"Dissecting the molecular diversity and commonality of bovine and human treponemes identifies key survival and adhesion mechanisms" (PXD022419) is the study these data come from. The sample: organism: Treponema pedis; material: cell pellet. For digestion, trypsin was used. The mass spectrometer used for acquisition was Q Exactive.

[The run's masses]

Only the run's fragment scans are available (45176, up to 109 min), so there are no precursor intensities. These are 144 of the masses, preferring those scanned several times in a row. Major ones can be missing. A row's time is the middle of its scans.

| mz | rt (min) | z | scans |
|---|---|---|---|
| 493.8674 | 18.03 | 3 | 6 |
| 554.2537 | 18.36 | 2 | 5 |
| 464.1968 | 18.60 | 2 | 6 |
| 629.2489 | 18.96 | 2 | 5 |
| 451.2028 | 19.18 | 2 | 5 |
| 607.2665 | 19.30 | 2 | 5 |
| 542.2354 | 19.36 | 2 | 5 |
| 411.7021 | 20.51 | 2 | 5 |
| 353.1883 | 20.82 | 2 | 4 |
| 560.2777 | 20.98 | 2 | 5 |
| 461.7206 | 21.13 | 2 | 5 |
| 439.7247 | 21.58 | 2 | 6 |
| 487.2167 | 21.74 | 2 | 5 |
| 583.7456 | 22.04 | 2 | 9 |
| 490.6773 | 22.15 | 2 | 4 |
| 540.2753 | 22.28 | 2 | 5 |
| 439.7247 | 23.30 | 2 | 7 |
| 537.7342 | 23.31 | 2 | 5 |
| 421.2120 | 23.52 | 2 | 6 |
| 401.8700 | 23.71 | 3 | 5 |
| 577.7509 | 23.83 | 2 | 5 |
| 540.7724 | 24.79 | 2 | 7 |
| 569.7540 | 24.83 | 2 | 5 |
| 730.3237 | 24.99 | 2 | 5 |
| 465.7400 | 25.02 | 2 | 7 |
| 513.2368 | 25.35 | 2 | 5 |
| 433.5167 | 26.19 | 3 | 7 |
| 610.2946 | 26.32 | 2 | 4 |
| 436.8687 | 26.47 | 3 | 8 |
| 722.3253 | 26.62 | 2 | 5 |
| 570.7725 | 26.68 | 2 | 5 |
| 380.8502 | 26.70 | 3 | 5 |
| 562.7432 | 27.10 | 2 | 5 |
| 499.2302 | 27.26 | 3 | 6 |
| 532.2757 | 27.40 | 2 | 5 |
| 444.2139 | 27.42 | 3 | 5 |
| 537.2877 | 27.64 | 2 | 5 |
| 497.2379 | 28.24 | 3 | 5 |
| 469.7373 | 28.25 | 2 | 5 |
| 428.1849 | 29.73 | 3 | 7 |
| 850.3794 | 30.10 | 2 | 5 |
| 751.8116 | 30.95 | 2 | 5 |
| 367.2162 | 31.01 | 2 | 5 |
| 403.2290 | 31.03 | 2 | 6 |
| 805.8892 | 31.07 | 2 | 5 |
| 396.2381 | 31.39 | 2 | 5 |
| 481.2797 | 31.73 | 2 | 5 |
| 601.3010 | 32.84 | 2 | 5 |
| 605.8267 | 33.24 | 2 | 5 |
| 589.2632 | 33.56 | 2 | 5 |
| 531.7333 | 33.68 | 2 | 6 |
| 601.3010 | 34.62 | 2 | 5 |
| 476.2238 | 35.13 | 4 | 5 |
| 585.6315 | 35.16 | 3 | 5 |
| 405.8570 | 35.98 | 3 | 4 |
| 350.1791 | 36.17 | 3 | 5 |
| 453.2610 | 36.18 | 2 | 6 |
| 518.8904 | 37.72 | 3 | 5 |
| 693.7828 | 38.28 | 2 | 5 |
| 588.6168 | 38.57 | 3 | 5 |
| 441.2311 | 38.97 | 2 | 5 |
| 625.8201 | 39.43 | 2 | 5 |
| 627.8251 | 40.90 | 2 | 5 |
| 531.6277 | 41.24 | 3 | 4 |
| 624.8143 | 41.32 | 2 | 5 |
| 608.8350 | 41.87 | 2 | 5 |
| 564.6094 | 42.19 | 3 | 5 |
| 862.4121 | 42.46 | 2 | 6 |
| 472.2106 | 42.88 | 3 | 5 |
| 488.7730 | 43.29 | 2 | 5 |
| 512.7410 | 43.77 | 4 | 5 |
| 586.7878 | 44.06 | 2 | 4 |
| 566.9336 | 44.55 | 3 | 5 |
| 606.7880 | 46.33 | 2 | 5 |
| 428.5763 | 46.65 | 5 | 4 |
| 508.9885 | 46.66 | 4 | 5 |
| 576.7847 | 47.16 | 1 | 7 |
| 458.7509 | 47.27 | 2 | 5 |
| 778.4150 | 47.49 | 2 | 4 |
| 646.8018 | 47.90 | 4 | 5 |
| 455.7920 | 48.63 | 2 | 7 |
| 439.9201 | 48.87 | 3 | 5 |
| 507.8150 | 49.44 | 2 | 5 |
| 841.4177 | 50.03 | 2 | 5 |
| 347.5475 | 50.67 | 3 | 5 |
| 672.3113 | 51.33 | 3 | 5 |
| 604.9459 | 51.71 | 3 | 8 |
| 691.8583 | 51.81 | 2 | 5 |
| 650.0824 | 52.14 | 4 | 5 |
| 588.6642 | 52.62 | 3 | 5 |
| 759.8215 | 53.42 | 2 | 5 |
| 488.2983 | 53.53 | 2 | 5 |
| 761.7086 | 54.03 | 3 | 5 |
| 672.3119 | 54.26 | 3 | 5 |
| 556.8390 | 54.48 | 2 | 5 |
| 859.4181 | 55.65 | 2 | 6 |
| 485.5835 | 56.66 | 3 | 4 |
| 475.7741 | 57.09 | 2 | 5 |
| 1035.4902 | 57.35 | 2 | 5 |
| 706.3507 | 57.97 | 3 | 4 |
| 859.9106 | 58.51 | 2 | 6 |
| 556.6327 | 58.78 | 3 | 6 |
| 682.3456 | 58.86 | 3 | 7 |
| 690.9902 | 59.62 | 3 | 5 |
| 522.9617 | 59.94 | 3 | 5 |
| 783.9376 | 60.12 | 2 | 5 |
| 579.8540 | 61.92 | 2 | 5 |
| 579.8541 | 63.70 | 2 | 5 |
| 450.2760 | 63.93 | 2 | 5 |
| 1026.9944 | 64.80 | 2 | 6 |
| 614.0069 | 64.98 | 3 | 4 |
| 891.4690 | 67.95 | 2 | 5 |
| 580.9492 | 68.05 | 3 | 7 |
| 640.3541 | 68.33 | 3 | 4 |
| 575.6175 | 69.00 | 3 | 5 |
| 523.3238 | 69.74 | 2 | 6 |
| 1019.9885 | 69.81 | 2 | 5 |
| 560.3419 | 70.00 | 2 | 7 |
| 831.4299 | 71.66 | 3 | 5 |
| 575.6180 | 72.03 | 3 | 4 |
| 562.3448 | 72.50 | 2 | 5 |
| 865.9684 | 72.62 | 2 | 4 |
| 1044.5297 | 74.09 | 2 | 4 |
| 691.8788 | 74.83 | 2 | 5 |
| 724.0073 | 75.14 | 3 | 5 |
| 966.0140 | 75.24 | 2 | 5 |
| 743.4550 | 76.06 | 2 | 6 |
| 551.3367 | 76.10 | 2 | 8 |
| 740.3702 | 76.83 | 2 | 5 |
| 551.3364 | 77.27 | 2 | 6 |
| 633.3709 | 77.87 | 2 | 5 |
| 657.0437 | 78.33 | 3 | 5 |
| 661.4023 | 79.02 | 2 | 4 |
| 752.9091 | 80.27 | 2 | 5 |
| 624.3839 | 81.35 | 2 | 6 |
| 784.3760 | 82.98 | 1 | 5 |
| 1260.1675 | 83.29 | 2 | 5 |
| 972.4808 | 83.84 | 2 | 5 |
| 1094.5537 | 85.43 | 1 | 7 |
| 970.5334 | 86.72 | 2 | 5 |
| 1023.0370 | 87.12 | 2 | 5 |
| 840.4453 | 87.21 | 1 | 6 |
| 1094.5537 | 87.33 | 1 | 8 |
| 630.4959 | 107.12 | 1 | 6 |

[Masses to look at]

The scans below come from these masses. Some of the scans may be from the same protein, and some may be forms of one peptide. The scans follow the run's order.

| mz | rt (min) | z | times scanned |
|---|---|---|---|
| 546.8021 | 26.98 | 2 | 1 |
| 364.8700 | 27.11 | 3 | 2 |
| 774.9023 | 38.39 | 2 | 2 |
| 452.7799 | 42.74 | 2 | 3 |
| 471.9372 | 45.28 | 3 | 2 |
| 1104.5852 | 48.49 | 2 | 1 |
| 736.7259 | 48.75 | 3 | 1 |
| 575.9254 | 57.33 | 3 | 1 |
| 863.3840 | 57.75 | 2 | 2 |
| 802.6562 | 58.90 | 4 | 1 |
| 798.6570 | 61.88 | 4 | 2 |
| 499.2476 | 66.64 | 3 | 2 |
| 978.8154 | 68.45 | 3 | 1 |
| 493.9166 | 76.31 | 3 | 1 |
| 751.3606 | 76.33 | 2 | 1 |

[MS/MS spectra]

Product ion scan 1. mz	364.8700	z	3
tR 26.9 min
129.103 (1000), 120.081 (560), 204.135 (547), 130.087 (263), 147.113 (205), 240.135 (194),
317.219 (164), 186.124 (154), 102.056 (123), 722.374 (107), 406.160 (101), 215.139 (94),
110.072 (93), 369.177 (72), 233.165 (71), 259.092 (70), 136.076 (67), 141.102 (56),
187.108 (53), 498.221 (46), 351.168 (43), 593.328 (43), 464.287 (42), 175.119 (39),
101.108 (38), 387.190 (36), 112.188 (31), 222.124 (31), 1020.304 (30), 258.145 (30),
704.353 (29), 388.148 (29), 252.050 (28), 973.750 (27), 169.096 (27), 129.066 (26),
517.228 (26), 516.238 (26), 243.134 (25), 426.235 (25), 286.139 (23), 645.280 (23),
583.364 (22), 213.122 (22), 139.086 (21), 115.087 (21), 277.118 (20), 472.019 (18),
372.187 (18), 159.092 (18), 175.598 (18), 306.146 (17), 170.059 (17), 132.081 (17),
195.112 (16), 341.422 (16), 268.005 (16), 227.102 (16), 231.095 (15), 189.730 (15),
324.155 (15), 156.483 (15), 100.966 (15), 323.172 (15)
Best match: LEKEEFIGK
Posterior probability: 99%
Fragment matches: 101.108 imm K, 102.056 imm E, 120.081 imm F, 129.103 y1-H2O, 130.087 y1-NH3, 147.113 y1, 186.124 y2-H2O, 187.108 y2-NH3, 204.135 y2, 215.139 a2, 240.135 int(EK-H2O), 243.134 b2, 258.145 int(EK), 259.092 int(EE), 277.118 int(EF), 317.219 y3, 369.177 int(EKE-H2O), 387.190 int(EKE), 388.148 int(EEF-H2O), 406.160 int(EEF), 464.287 y4, 593.328 y5, 704.353 y6-H2O, 722.374 y6

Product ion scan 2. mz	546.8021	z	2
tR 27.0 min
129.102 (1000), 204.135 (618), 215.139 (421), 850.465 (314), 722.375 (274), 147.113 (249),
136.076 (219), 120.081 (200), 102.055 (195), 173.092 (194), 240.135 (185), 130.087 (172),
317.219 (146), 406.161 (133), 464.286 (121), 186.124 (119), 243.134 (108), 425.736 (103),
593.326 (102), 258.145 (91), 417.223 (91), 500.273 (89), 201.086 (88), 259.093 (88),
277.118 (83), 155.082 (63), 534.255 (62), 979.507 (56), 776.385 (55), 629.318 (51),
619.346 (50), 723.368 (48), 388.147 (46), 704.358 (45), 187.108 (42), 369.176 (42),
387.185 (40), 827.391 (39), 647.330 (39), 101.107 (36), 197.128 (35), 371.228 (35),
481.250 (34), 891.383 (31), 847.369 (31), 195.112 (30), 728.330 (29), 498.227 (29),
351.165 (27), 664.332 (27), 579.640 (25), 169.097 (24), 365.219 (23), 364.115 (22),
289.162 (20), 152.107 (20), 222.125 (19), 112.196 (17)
Same neutral mass as scan 1, in a different charge state and at about the same time. Recurring here: that scan's b2, y1, y2, y3, y4, y5 and y6.
Best match: LEKEEFIGK
Posterior probability: 99%
Fragment matches: 101.107 imm K, 102.055 imm E, 120.081 imm F, 129.102 y1-H2O, 130.087 y1-NH3, 147.113 y1, 186.124 y2-H2O, 187.108 y2-NH3, 204.135 y2, 215.139 a2, 240.135 int(EK-H2O), 243.134 b2, 258.145 int(EK), 259.093 int(EE), 277.118 int(EF), 317.219 y3, 369.176 int(EKE-H2O), 371.228 b3, 387.185 int(EKE), 406.161 int(EEF), 417.223 y7-NH3++, 425.736 y7++, 464.286 y4, 481.250 y8-H2O++, 500.273 b4, 534.255 int(KEEF), 593.326 y5, 629.318 b5, 704.358 y6-H2O, 722.375 y6, 776.385 b6, 850.465 y7, 979.507 y8

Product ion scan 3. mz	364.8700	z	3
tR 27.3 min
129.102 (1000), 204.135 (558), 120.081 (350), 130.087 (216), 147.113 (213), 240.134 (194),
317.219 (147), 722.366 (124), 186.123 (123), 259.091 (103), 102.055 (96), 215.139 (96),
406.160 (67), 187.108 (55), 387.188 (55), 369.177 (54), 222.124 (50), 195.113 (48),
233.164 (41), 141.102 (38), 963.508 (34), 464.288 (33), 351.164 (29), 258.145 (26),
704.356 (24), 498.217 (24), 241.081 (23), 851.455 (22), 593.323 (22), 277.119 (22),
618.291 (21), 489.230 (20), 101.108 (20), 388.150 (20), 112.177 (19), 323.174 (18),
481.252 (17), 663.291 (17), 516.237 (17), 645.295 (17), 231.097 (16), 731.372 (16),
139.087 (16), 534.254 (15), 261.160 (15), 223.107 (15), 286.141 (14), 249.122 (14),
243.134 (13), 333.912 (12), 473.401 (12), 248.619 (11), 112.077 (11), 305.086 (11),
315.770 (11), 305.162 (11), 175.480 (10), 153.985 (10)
The same precursor as scan 1 and at about the same time. Recurring here: that scan's b2, y1, y2, y3, y4 and y6.
Best match: LEKEEFIGK
Posterior probability: 99%
Fragment matches: 101.108 imm K, 102.055 imm E, 120.081 imm F, 129.102 y1-H2O, 130.087 y1-NH3, 147.113 y1, 186.123 y2-H2O, 187.108 y2-NH3, 204.135 y2, 215.139 a2, 231.097 int(EE-CO), 233.164 int(FI-CO), 240.134 int(EK-H2O), 241.081 int(EE-H2O), 243.134 b2, 249.122 int(EF-CO), 258.145 int(EK), 259.091 int(EE), 261.160 int(FI), 277.119 int(EF), 317.219 y3, 369.177 int(EKE-H2O), 387.188 int(EKE), 388.150 int(EEF-H2O), 406.160 int(EEF), 464.288 y4, 481.252 y8-H2O++, 534.254 int(KEEF), 704.356 y6-H2O, 722.366 y6

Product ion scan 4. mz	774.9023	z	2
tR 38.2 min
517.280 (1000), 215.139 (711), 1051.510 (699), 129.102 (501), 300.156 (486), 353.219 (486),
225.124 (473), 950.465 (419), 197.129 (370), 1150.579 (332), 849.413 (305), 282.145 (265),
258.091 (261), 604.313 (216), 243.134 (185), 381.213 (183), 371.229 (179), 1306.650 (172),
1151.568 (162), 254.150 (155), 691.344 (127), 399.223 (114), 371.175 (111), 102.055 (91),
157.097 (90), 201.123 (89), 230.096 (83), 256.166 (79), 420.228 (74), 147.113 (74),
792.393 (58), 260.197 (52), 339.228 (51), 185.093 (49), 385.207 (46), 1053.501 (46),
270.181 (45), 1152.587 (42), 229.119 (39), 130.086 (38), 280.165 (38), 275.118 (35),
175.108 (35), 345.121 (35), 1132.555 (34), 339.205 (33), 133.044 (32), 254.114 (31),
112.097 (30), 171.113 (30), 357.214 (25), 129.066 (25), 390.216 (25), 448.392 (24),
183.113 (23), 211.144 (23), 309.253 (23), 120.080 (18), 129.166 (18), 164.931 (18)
Best match: EIGVVTTGTSSPC(cam)LK
Posterior probability: 99%
Fragment matches: 102.055 a1, 129.102 y1-H2O, 130.086 y1-NH3, 133.044 imm C(cam), 147.113 y1, 157.097 int(GV), 171.113 int(IG), 183.113 int(VT-H2O), 185.093 int(SP), 201.123 int(VT), 215.139 a2, 225.124 b2-H2O, 230.096 int(PC(cam)-CO), 243.134 b2, 256.166 int(GVV), 258.091 int(PC(cam)), 260.197 y2, 270.181 int(IGV), 282.145 b3-H2O, 300.156 b3, 345.121 int(SPC(cam)), 357.214 int(GVVT), 371.175 int(PC(cam)L), 371.229 a4, 381.213 b4-H2O, 399.223 b4, 420.228 y3, 517.280 y4, 604.313 y5, 691.344 y6, 792.393 y7, 849.413 y8, 950.465 y9, 1051.510 y10, 1150.579 y11

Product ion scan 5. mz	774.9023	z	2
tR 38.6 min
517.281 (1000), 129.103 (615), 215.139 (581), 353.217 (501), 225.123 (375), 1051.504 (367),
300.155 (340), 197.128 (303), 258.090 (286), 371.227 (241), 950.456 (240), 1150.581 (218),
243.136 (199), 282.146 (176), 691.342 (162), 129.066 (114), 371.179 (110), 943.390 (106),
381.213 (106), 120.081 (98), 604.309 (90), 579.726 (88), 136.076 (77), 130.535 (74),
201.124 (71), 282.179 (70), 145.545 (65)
The same precursor as scan 4 and at about the same time. Shared peaks include that scan's b2, b3, y4, y5, y6, y9, y10 and y11.
Best match: EIGVVTTGTSSPC(cam)LK
Posterior probability: 99%
Fragment matches: 129.103 y1-H2O, 201.124 int(VT), 215.139 a2, 225.123 b2-H2O, 243.136 b2, 258.090 int(PC(cam)), 282.146 b3-H2O, 300.155 b3, 381.213 b4-H2O, 517.281 y4, 604.309 y5, 691.342 y6, 950.456 y9, 1051.504 y10, 1150.581 y11

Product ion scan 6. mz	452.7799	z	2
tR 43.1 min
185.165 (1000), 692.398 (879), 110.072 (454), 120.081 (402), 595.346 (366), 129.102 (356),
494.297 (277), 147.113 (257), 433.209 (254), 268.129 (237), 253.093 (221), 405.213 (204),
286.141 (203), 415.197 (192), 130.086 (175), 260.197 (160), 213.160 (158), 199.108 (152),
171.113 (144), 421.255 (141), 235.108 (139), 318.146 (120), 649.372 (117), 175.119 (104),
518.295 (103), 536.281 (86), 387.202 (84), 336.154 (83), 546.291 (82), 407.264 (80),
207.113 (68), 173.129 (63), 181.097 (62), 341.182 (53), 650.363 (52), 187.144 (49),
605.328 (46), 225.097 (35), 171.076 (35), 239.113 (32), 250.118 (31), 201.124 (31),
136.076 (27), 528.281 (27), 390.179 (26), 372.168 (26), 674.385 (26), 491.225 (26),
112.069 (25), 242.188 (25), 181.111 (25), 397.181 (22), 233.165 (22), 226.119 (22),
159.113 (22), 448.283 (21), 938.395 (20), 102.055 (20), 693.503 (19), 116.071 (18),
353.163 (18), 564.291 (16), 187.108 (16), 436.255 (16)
Best match: IVPTSFLK
Posterior probability: 99%
Fragment matches: 120.081 imm F, 129.102 y1-H2O, 130.086 y1-NH3, 147.113 y1, 171.113 int(PT-CO), 181.097 int(PT-H2O), 185.165 a2, 199.108 int(PT), 207.113 int(SF-CO), 213.160 b2, 235.108 int(SF), 242.188 y2-H2O, 260.197 y2, 268.129 int(PTS-H2O), 286.141 int(PTS), 318.146 int(TSF-H2O), 336.154 int(TSF), 407.264 y3, 433.209 int(PTSF), 494.297 y4, 546.291 int(PTSFL), 595.346 y5, 674.385 y6-H2O, 692.398 y6

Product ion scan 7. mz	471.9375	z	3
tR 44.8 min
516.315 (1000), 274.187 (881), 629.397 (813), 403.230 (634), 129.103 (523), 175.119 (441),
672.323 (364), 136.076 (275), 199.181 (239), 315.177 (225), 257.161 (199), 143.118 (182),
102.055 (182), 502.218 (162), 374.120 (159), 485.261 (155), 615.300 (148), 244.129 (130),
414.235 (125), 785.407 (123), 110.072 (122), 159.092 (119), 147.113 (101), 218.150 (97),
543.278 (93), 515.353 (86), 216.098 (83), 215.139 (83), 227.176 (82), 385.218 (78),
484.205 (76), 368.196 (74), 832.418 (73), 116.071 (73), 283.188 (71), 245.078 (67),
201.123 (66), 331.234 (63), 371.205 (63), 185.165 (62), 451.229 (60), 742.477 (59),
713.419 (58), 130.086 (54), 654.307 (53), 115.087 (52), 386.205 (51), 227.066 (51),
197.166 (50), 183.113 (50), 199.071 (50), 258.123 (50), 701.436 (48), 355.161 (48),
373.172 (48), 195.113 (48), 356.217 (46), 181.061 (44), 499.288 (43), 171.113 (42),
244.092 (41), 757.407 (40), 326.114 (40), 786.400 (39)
Best match: GIKDEEILIEVR
Posterior probability: 99%
Fragment matches: 102.055 imm E, 143.118 a2, 171.113 b2, 175.119 y1, 199.181 int(IL-CO), 227.066 int(DE-H2O), 227.176 int(IL), 244.129 int(KD), 245.078 int(DE), 257.161 y2-NH3, 274.187 y2, 355.161 int(KDE-H2O), 356.217 int(EIL), 373.172 int(KDE), 374.120 int(DEE), 385.218 y3-H2O, 386.205 y3-NH3, 403.230 y3, 414.235 b4, 485.261 int(EEIL), 499.288 y4-NH3, 502.218 int(KDEE), 516.315 y4, 543.278 b5, 629.397 y5, 654.307 b6-H2O, 672.323 b6, 742.477 y6, 757.407 a7, 785.407 b7

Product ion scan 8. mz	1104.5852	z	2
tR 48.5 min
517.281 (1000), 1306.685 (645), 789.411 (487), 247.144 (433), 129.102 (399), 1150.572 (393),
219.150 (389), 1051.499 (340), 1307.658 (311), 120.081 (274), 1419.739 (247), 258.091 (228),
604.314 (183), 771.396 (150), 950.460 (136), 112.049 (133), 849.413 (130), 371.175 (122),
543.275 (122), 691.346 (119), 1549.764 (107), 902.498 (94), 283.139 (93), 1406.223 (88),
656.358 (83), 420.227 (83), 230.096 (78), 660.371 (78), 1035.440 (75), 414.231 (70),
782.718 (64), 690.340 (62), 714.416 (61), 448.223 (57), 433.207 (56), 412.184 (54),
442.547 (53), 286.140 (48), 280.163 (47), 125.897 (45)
Relative to scan 4, this peptide measures about 659.37 Da heavier. Shared peaks include that scan's y3, y4, y5, y6, y8, y9, y10 and y11. Shifted by that mass: scan 4's b2 to 902.498 (b8 here).
Best match: VFLGDKEIGVVTTGTSSPC(cam)LK
Posterior probability: 99%
Fragment matches: 120.081 imm F, 129.102 y1-H2O, 219.150 a2, 230.096 int(PC(cam)-CO), 247.144 b2, 258.091 int(PC(cam)), 286.140 int(LGD), 371.175 int(PC(cam)L), 414.231 int(LGDK), 420.227 y3, 433.207 int(FLGD), 517.281 y4, 604.314 y5, 660.371 b6, 691.346 y6, 771.396 b7-H2O, 789.411 b7, 849.413 y8, 902.498 b8, 950.460 y9, 1051.499 y10, 1150.572 y11, 1306.685 y13, 1419.739 y14

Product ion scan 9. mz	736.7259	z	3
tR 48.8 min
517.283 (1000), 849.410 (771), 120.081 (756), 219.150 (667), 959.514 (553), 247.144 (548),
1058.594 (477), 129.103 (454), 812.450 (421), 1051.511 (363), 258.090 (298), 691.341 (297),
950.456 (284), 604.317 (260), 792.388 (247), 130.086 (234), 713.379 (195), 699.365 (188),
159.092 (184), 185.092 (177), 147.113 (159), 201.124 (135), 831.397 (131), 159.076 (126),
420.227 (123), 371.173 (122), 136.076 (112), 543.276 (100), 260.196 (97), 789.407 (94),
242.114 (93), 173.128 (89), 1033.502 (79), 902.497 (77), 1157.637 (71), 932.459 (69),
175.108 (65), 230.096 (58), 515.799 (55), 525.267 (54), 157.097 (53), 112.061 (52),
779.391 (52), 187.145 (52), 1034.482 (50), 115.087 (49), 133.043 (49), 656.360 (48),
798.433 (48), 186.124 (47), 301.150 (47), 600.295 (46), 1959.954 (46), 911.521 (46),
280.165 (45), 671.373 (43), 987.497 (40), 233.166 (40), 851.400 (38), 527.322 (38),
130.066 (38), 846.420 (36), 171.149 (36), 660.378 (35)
Same neutral mass as scan 8, in a different charge state and at about the same time. Shared peaks include that scan's b8, y3, y4, y5, y6, y8, y9 and y10.
Best match: VFLGDKEIGVVTTGTSSPC(cam)LK
Posterior probability: 99%
Fragment matches: 120.081 imm F, 129.103 y1-H2O, 130.086 y1-NH3, 133.043 imm C(cam), 147.113 y1, 157.097 int(GV), 159.076 int(TG), 173.128 int(VT-CO), 185.092 int(SP), 201.124 int(VT), 219.150 a2, 230.096 int(PC(cam)-CO), 247.144 b2, 258.090 int(PC(cam)), 260.196 y2, 301.150 int(GDK), 371.173 int(PC(cam)L), 420.227 y3, 517.283 y4, 604.317 y5, 660.378 b6, 671.373 b13-H2O++, 691.341 y6, 789.407 b7, 792.388 y7, 831.397 y8-H2O, 849.410 y8, 902.497 b8, 932.459 y9-H2O, 950.456 y9, 959.514 b9, 1033.502 y10-H2O, 1034.482 y10-NH3, 1051.511 y10, 1058.594 b10, 1157.637 b11

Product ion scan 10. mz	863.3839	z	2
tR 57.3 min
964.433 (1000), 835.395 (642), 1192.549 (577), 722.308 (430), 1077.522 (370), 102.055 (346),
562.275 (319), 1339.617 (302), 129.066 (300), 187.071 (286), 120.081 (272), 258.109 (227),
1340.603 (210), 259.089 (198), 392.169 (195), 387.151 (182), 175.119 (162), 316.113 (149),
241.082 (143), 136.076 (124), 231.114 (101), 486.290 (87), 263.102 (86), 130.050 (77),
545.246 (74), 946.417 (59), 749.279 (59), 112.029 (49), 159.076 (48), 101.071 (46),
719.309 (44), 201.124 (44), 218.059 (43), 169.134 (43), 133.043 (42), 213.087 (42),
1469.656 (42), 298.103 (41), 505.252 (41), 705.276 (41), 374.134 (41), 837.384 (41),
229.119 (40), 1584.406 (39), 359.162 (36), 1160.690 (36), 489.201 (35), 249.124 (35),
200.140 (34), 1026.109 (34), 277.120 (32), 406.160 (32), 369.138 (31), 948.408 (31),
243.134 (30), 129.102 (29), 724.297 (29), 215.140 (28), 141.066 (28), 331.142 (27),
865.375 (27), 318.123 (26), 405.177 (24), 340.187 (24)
Best match: AGEEFDIELC(cam)GLGC(cam)R
Posterior probability: 99%
Fragment matches: 101.071 a2, 102.055 imm E, 120.081 imm F, 129.066 b2, 133.043 imm C(cam), 159.076 int(GE-CO), 175.119 y1, 187.071 int(GE), 201.124 int(DI-CO), 215.140 int(IE-CO), 218.059 int(C(cam)G), 229.119 int(DI), 243.134 int(IE), 249.124 int(EF-CO), 258.109 b3, 263.102 int(FD), 277.120 int(EF), 298.103 int(GEE-H2O), 316.113 int(GEE), 318.123 y2-NH3, 331.142 int(LC(cam)G), 369.138 b4-H2O, 387.151 b4, 392.169 y3, 406.160 int(EEF), 505.252 y4, 545.246 y5-NH3, 562.275 y5, 705.276 y6-NH3, 722.308 y6, 835.395 y7, 946.417 y8-H2O, 964.433 y8, 1077.522 y9, 1192.549 y10, 1339.617 y11

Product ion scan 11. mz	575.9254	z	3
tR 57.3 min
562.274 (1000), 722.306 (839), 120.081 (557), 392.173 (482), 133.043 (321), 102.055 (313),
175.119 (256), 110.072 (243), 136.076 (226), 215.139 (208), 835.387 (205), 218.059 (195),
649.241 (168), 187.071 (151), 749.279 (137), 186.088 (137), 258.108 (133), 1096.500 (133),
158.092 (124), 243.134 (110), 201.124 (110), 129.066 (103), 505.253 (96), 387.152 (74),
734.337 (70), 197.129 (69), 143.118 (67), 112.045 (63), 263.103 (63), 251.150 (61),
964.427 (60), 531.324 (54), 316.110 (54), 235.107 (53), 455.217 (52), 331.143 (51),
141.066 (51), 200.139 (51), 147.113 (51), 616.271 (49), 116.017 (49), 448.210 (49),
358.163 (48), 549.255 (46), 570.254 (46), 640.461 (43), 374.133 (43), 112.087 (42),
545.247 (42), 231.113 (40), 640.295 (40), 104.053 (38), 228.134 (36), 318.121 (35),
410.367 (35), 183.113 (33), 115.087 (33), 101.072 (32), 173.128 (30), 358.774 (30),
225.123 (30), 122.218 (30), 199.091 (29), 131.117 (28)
Same neutral mass as scan 10, at another charge and at about the same time. Shared peaks include that scan's b4, y1, y3, y4, y5, y6, y7 and y8.
Best match: AGEEFDIELC(cam)GLGC(cam)R
Posterior probability: 99%
Fragment matches: 101.072 a2, 102.055 imm E, 112.087 imm R-NH3, 120.081 imm F, 129.066 b2, 133.043 imm C(cam), 158.092 y1-NH3, 175.119 y1, 187.071 int(GE), 215.139 int(IE-CO), 218.059 int(C(cam)G), 225.123 int(IE-H2O), 228.134 int(GLG), 235.107 int(FD-CO), 243.134 int(IE), 258.108 b3, 263.103 int(FD), 318.121 y2-NH3, 331.143 int(LC(cam)G), 358.163 int(DIE), 387.152 b4, 392.173 y3, 505.253 y4, 545.247 y5-NH3, 562.274 y5, 570.254 precursor-NH3+++, 649.241 b6, 722.306 y6, 835.387 y7, 964.427 y8

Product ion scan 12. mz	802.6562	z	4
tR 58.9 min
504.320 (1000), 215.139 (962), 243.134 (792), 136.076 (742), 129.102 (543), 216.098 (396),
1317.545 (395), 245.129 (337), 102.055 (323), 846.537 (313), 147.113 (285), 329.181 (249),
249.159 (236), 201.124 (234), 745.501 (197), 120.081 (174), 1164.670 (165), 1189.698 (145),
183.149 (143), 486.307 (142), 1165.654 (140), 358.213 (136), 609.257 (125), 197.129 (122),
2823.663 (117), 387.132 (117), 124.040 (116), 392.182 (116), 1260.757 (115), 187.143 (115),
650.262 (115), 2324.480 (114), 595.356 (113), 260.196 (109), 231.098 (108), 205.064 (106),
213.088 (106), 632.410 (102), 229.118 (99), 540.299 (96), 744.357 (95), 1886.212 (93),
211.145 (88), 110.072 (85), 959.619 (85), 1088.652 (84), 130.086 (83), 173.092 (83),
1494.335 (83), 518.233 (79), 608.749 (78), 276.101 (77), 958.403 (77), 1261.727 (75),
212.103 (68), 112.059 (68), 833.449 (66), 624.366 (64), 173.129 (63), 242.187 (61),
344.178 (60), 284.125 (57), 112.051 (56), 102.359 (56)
Best match: LEAGM(ox)PLYGHEM(ox)NEETLATELTLKPFIK
Posterior probability: 90%
Fragment matches: 102.055 imm E, 110.072 imm H, 120.081 imm F, 129.102 y1-H2O, 130.086 y1-NH3, 136.076 imm Y, 147.113 y1, 173.092 int(AT), 183.149 int(PL-CO), 205.064 int(GM(ox)), 211.145 int(PL), 213.088 int(ET-H2O), 215.139 a2, 231.098 int(ET), 242.187 y2-H2O, 243.134 b2, 245.129 int(PF), 260.196 y2, 276.101 int(AGM(ox)), 344.178 int(ETL), 358.213 int(PFI), 486.307 y4-H2O, 504.320 y4, 518.233 b5, 595.356 y10++, 632.410 y5, 745.501 y6, 846.537 y7, 959.619 y8, 1088.652 y9, 1189.698 y10, 1260.757 y11

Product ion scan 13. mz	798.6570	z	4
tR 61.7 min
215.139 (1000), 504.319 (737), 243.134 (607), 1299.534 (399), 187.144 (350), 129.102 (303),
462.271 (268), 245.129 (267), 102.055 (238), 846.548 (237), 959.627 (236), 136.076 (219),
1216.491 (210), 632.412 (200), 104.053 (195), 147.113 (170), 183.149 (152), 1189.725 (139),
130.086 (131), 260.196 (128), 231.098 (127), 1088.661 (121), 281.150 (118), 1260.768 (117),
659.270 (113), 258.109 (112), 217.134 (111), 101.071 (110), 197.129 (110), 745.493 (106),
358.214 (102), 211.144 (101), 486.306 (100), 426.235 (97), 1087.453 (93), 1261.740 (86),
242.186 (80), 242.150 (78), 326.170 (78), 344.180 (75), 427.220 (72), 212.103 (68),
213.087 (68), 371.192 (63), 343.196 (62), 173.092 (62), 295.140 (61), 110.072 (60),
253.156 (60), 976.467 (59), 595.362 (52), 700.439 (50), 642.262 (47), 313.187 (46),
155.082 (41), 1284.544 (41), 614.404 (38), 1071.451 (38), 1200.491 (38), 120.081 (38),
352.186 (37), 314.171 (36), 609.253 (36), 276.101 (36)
Best match: LEAGMPLYGHEM(ox)NEETLATELTLKPFIK
Posterior probability: 50%
Close rivals: LEAGM(ox)PLYGHEMNEETLATELTLKPFIK - 40%
The fragments leave the site open.
Fragment matches (first sequence): 102.055 imm E, 104.053 imm M, 110.072 imm H, 120.081 imm F, 129.102 y1-H2O, 130.086 y1-NH3, 136.076 imm Y, 147.113 y1, 155.082 int(AT-H2O), 173.092 int(AT), 183.149 int(PL-CO), 211.144 int(PL), 213.087 int(ET-H2O), 215.139 a2, 217.134 int(PF-CO), 231.098 int(ET), 242.186 y2-H2O, 243.134 b2, 245.129 int(PF), 258.109 int(EAG), 260.196 y2, 314.171 b3, 326.170 int(ETL-H2O), 343.196 a4, 344.180 int(ETL), 358.214 int(PFI), 371.192 b4, 486.306 y4-H2O, 504.319 y4, 595.362 y10++, 632.412 y5, 745.493 y6, 846.548 y7, 959.627 y8, 1088.661 y9, 1189.725 y10, 1260.768 y11

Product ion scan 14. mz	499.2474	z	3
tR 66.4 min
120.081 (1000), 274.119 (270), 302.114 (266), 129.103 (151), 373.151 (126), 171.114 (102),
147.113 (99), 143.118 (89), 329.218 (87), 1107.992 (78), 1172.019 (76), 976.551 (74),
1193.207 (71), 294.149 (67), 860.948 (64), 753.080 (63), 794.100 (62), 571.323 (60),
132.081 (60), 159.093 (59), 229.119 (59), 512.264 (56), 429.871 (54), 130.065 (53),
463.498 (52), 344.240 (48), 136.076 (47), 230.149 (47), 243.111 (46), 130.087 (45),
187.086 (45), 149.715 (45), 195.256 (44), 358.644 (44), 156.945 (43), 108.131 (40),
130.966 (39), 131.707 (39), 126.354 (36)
Best match: DWAVELFNQVM(ox)K
Posterior probability: 90%
Fragment matches: 120.081 imm F, 129.103 y1-H2O, 130.087 y1-NH3, 143.118 int(AV-CO), 147.113 y1, 159.093 imm W, 171.114 int(AV), 229.119 int(VE), 230.149 y2-CH4SO, 243.111 int(NQ), 274.119 a2, 294.149 y2, 302.114 b2, 329.218 y3-CH4SO, 373.151 b3, 571.323 y5-CH4SO

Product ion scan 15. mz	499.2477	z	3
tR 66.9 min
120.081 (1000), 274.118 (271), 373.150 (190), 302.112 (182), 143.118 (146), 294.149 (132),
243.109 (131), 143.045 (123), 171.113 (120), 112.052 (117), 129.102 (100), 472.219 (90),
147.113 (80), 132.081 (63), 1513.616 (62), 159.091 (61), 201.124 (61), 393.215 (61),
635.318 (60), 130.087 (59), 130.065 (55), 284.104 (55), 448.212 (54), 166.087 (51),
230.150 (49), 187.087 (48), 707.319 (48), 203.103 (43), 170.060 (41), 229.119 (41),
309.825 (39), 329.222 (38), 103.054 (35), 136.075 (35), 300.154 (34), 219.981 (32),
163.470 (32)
Same precursor as scan 14 and at about the same time. The peaks in common include that scan's b2, b3, y1 and y2.
Best match: DWAVELFNQVM(ox)K
Posterior probability: 99%
Fragment matches: 120.081 imm F, 129.102 y1-H2O, 130.087 y1-NH3, 143.118 int(AV-CO), 147.113 y1, 159.091 imm W, 171.113 int(AV), 201.124 int(VE-CO), 229.119 int(VE), 230.150 y2-CH4SO, 243.109 int(NQ), 274.118 a2, 284.104 b2-H2O, 294.149 y2, 300.154 int(AVE), 302.112 b2, 373.150 b3, 393.215 y3, 472.219 b4, 635.318 y5

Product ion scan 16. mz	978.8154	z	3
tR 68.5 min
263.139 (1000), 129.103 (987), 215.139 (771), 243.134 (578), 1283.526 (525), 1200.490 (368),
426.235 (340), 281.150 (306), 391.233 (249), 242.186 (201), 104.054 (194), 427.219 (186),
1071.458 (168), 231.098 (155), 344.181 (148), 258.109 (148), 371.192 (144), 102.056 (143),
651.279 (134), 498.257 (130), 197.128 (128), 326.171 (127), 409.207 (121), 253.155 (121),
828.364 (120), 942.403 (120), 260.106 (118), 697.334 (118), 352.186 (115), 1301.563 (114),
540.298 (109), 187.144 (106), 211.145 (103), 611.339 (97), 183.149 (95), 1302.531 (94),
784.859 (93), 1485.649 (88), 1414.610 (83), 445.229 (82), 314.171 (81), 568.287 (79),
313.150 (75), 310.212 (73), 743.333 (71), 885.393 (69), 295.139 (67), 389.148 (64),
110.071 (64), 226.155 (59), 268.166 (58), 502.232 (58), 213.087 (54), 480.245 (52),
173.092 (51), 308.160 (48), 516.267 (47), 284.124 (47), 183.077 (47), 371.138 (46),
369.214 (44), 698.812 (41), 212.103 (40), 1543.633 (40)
Best match: LEAGMPLYGHEMNEETLATELTLKPF
Posterior probability: 60%
Close rivals: none of these - 40%
Fragment matches: 102.056 imm E, 104.054 imm M, 110.071 imm H, 215.139 a2, 243.134 b2, 258.109 int(EAG), 260.106 int(AGM), 263.139 y2, 314.171 b3, 326.171 int(ETL-H2O), 344.181 int(ETL), 371.192 b4, 389.148 int(EAGM), 391.233 y3, 445.229 int(TELT), 502.232 b5, 568.287 int(PLYGH), 697.334 int(PLYGHE)

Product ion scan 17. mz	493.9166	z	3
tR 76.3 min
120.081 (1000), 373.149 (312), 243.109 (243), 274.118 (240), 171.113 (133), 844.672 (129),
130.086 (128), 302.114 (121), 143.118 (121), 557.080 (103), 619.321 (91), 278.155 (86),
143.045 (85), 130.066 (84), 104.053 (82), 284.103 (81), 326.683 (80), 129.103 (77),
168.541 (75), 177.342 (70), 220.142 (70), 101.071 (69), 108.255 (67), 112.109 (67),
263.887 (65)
Relative to scan 14, this peptide measures about 15.99 Da lighter. Shared peaks include that scan's b2 and b3. Moved by the same mass: that scan's y2 to 278.155.
Best match: DWAVELFNQVMK
Posterior probability: 90%
Fragment matches: 101.071 imm Q, 104.053 imm M, 120.081 imm F, 129.103 y1-H2O, 130.086 y1-NH3, 143.118 int(AV-CO), 171.113 int(AV), 243.109 int(NQ), 274.118 a2, 278.155 y2, 284.103 b2-H2O, 302.114 b2, 373.149 b3, 619.321 y5

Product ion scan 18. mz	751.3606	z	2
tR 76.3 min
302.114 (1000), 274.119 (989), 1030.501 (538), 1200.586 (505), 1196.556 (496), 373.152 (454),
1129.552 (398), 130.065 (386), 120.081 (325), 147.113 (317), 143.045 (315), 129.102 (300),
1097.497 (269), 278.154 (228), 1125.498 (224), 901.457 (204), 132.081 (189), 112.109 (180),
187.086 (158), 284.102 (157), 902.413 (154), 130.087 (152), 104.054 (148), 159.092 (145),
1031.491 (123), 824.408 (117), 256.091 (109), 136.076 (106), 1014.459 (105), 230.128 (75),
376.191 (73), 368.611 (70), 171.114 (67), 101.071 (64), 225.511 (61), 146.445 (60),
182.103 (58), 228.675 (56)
Relative to scan 17, this peptide measures about 21.98 Da heavier. Recurring here: scan 17's b2, b3 and y2.
Best match: DWAVELFNQVMK, carrying a sodium ion in place of a proton (+21.982 Da) at an undetermined site
Posterior probability: 90%
Fragment matches: 101.071 imm Q, 104.054 imm M, 120.081 imm F, 129.102 y1-H2O, 130.087 y1-NH3, 147.113 y1, 159.092 imm W, 171.114 int(AV), 274.119 a2, 278.154 y2, 284.102 b2-H2O, 302.114 b2, 373.152 b3, 1030.501 y8, 1097.497 a9, 1125.498 b9

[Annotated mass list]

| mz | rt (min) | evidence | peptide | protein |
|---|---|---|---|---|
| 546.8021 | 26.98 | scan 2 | LEKEEFIGK | gcvT |
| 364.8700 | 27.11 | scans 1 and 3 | LEKEEFIGK | gcvT |
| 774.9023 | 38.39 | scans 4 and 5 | EIGVVTTGTSSPC(cam)LK | gcvT |
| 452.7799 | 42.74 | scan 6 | IVPTSFLK | gcvT |
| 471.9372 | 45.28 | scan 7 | GIKDEEILIEVR | gcvT |
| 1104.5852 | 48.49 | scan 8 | VFLGDKEIGVVTTGTSSPC(cam)LK | gcvT |
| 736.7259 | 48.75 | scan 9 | VFLGDKEIGVVTTGTSSPC(cam)LK | gcvT |
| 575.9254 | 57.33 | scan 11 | AGEEFDIELC(cam)GLGC(cam)R | gcvT |
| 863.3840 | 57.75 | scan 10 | AGEEFDIELC(cam)GLGC(cam)R | gcvT |
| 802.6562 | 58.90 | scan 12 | LEAGM(ox)PLYGHEM(ox)NEETLATELTLKPFIK | gcvT |
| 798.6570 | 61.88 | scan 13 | LEAGMPLYGHEM(ox)NEETLATELTLKPFIK (site uncertain) | gcvT |
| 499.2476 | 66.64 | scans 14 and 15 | DWAVELFNQVM(ox)K | gcvT |
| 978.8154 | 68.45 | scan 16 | LEAGMPLYGHEMNEETLATELTLKPF (uncertain) | gcvT, if the peptide is right |
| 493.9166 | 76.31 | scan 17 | DWAVELFNQVMK | gcvT |
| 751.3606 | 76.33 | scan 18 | DWAVELFNQVMK with a sodium ion in place of a proton (+21.982 Da) (unlocalised) | gcvT |

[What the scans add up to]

- Scans 1, 2, 3, 4, 5, 6, 7, 8, 9, 10, 11, 12, 13, 14, 15, 17 and 18: 8 peptides of aminomethyltransferase (gcvT, S5ZVJ4, Treponema pedis). These scans cover residues 200-226, 231-267, 296-316, 327-338 and 346-353 of its 357 residues. Scan 16 may belong here too.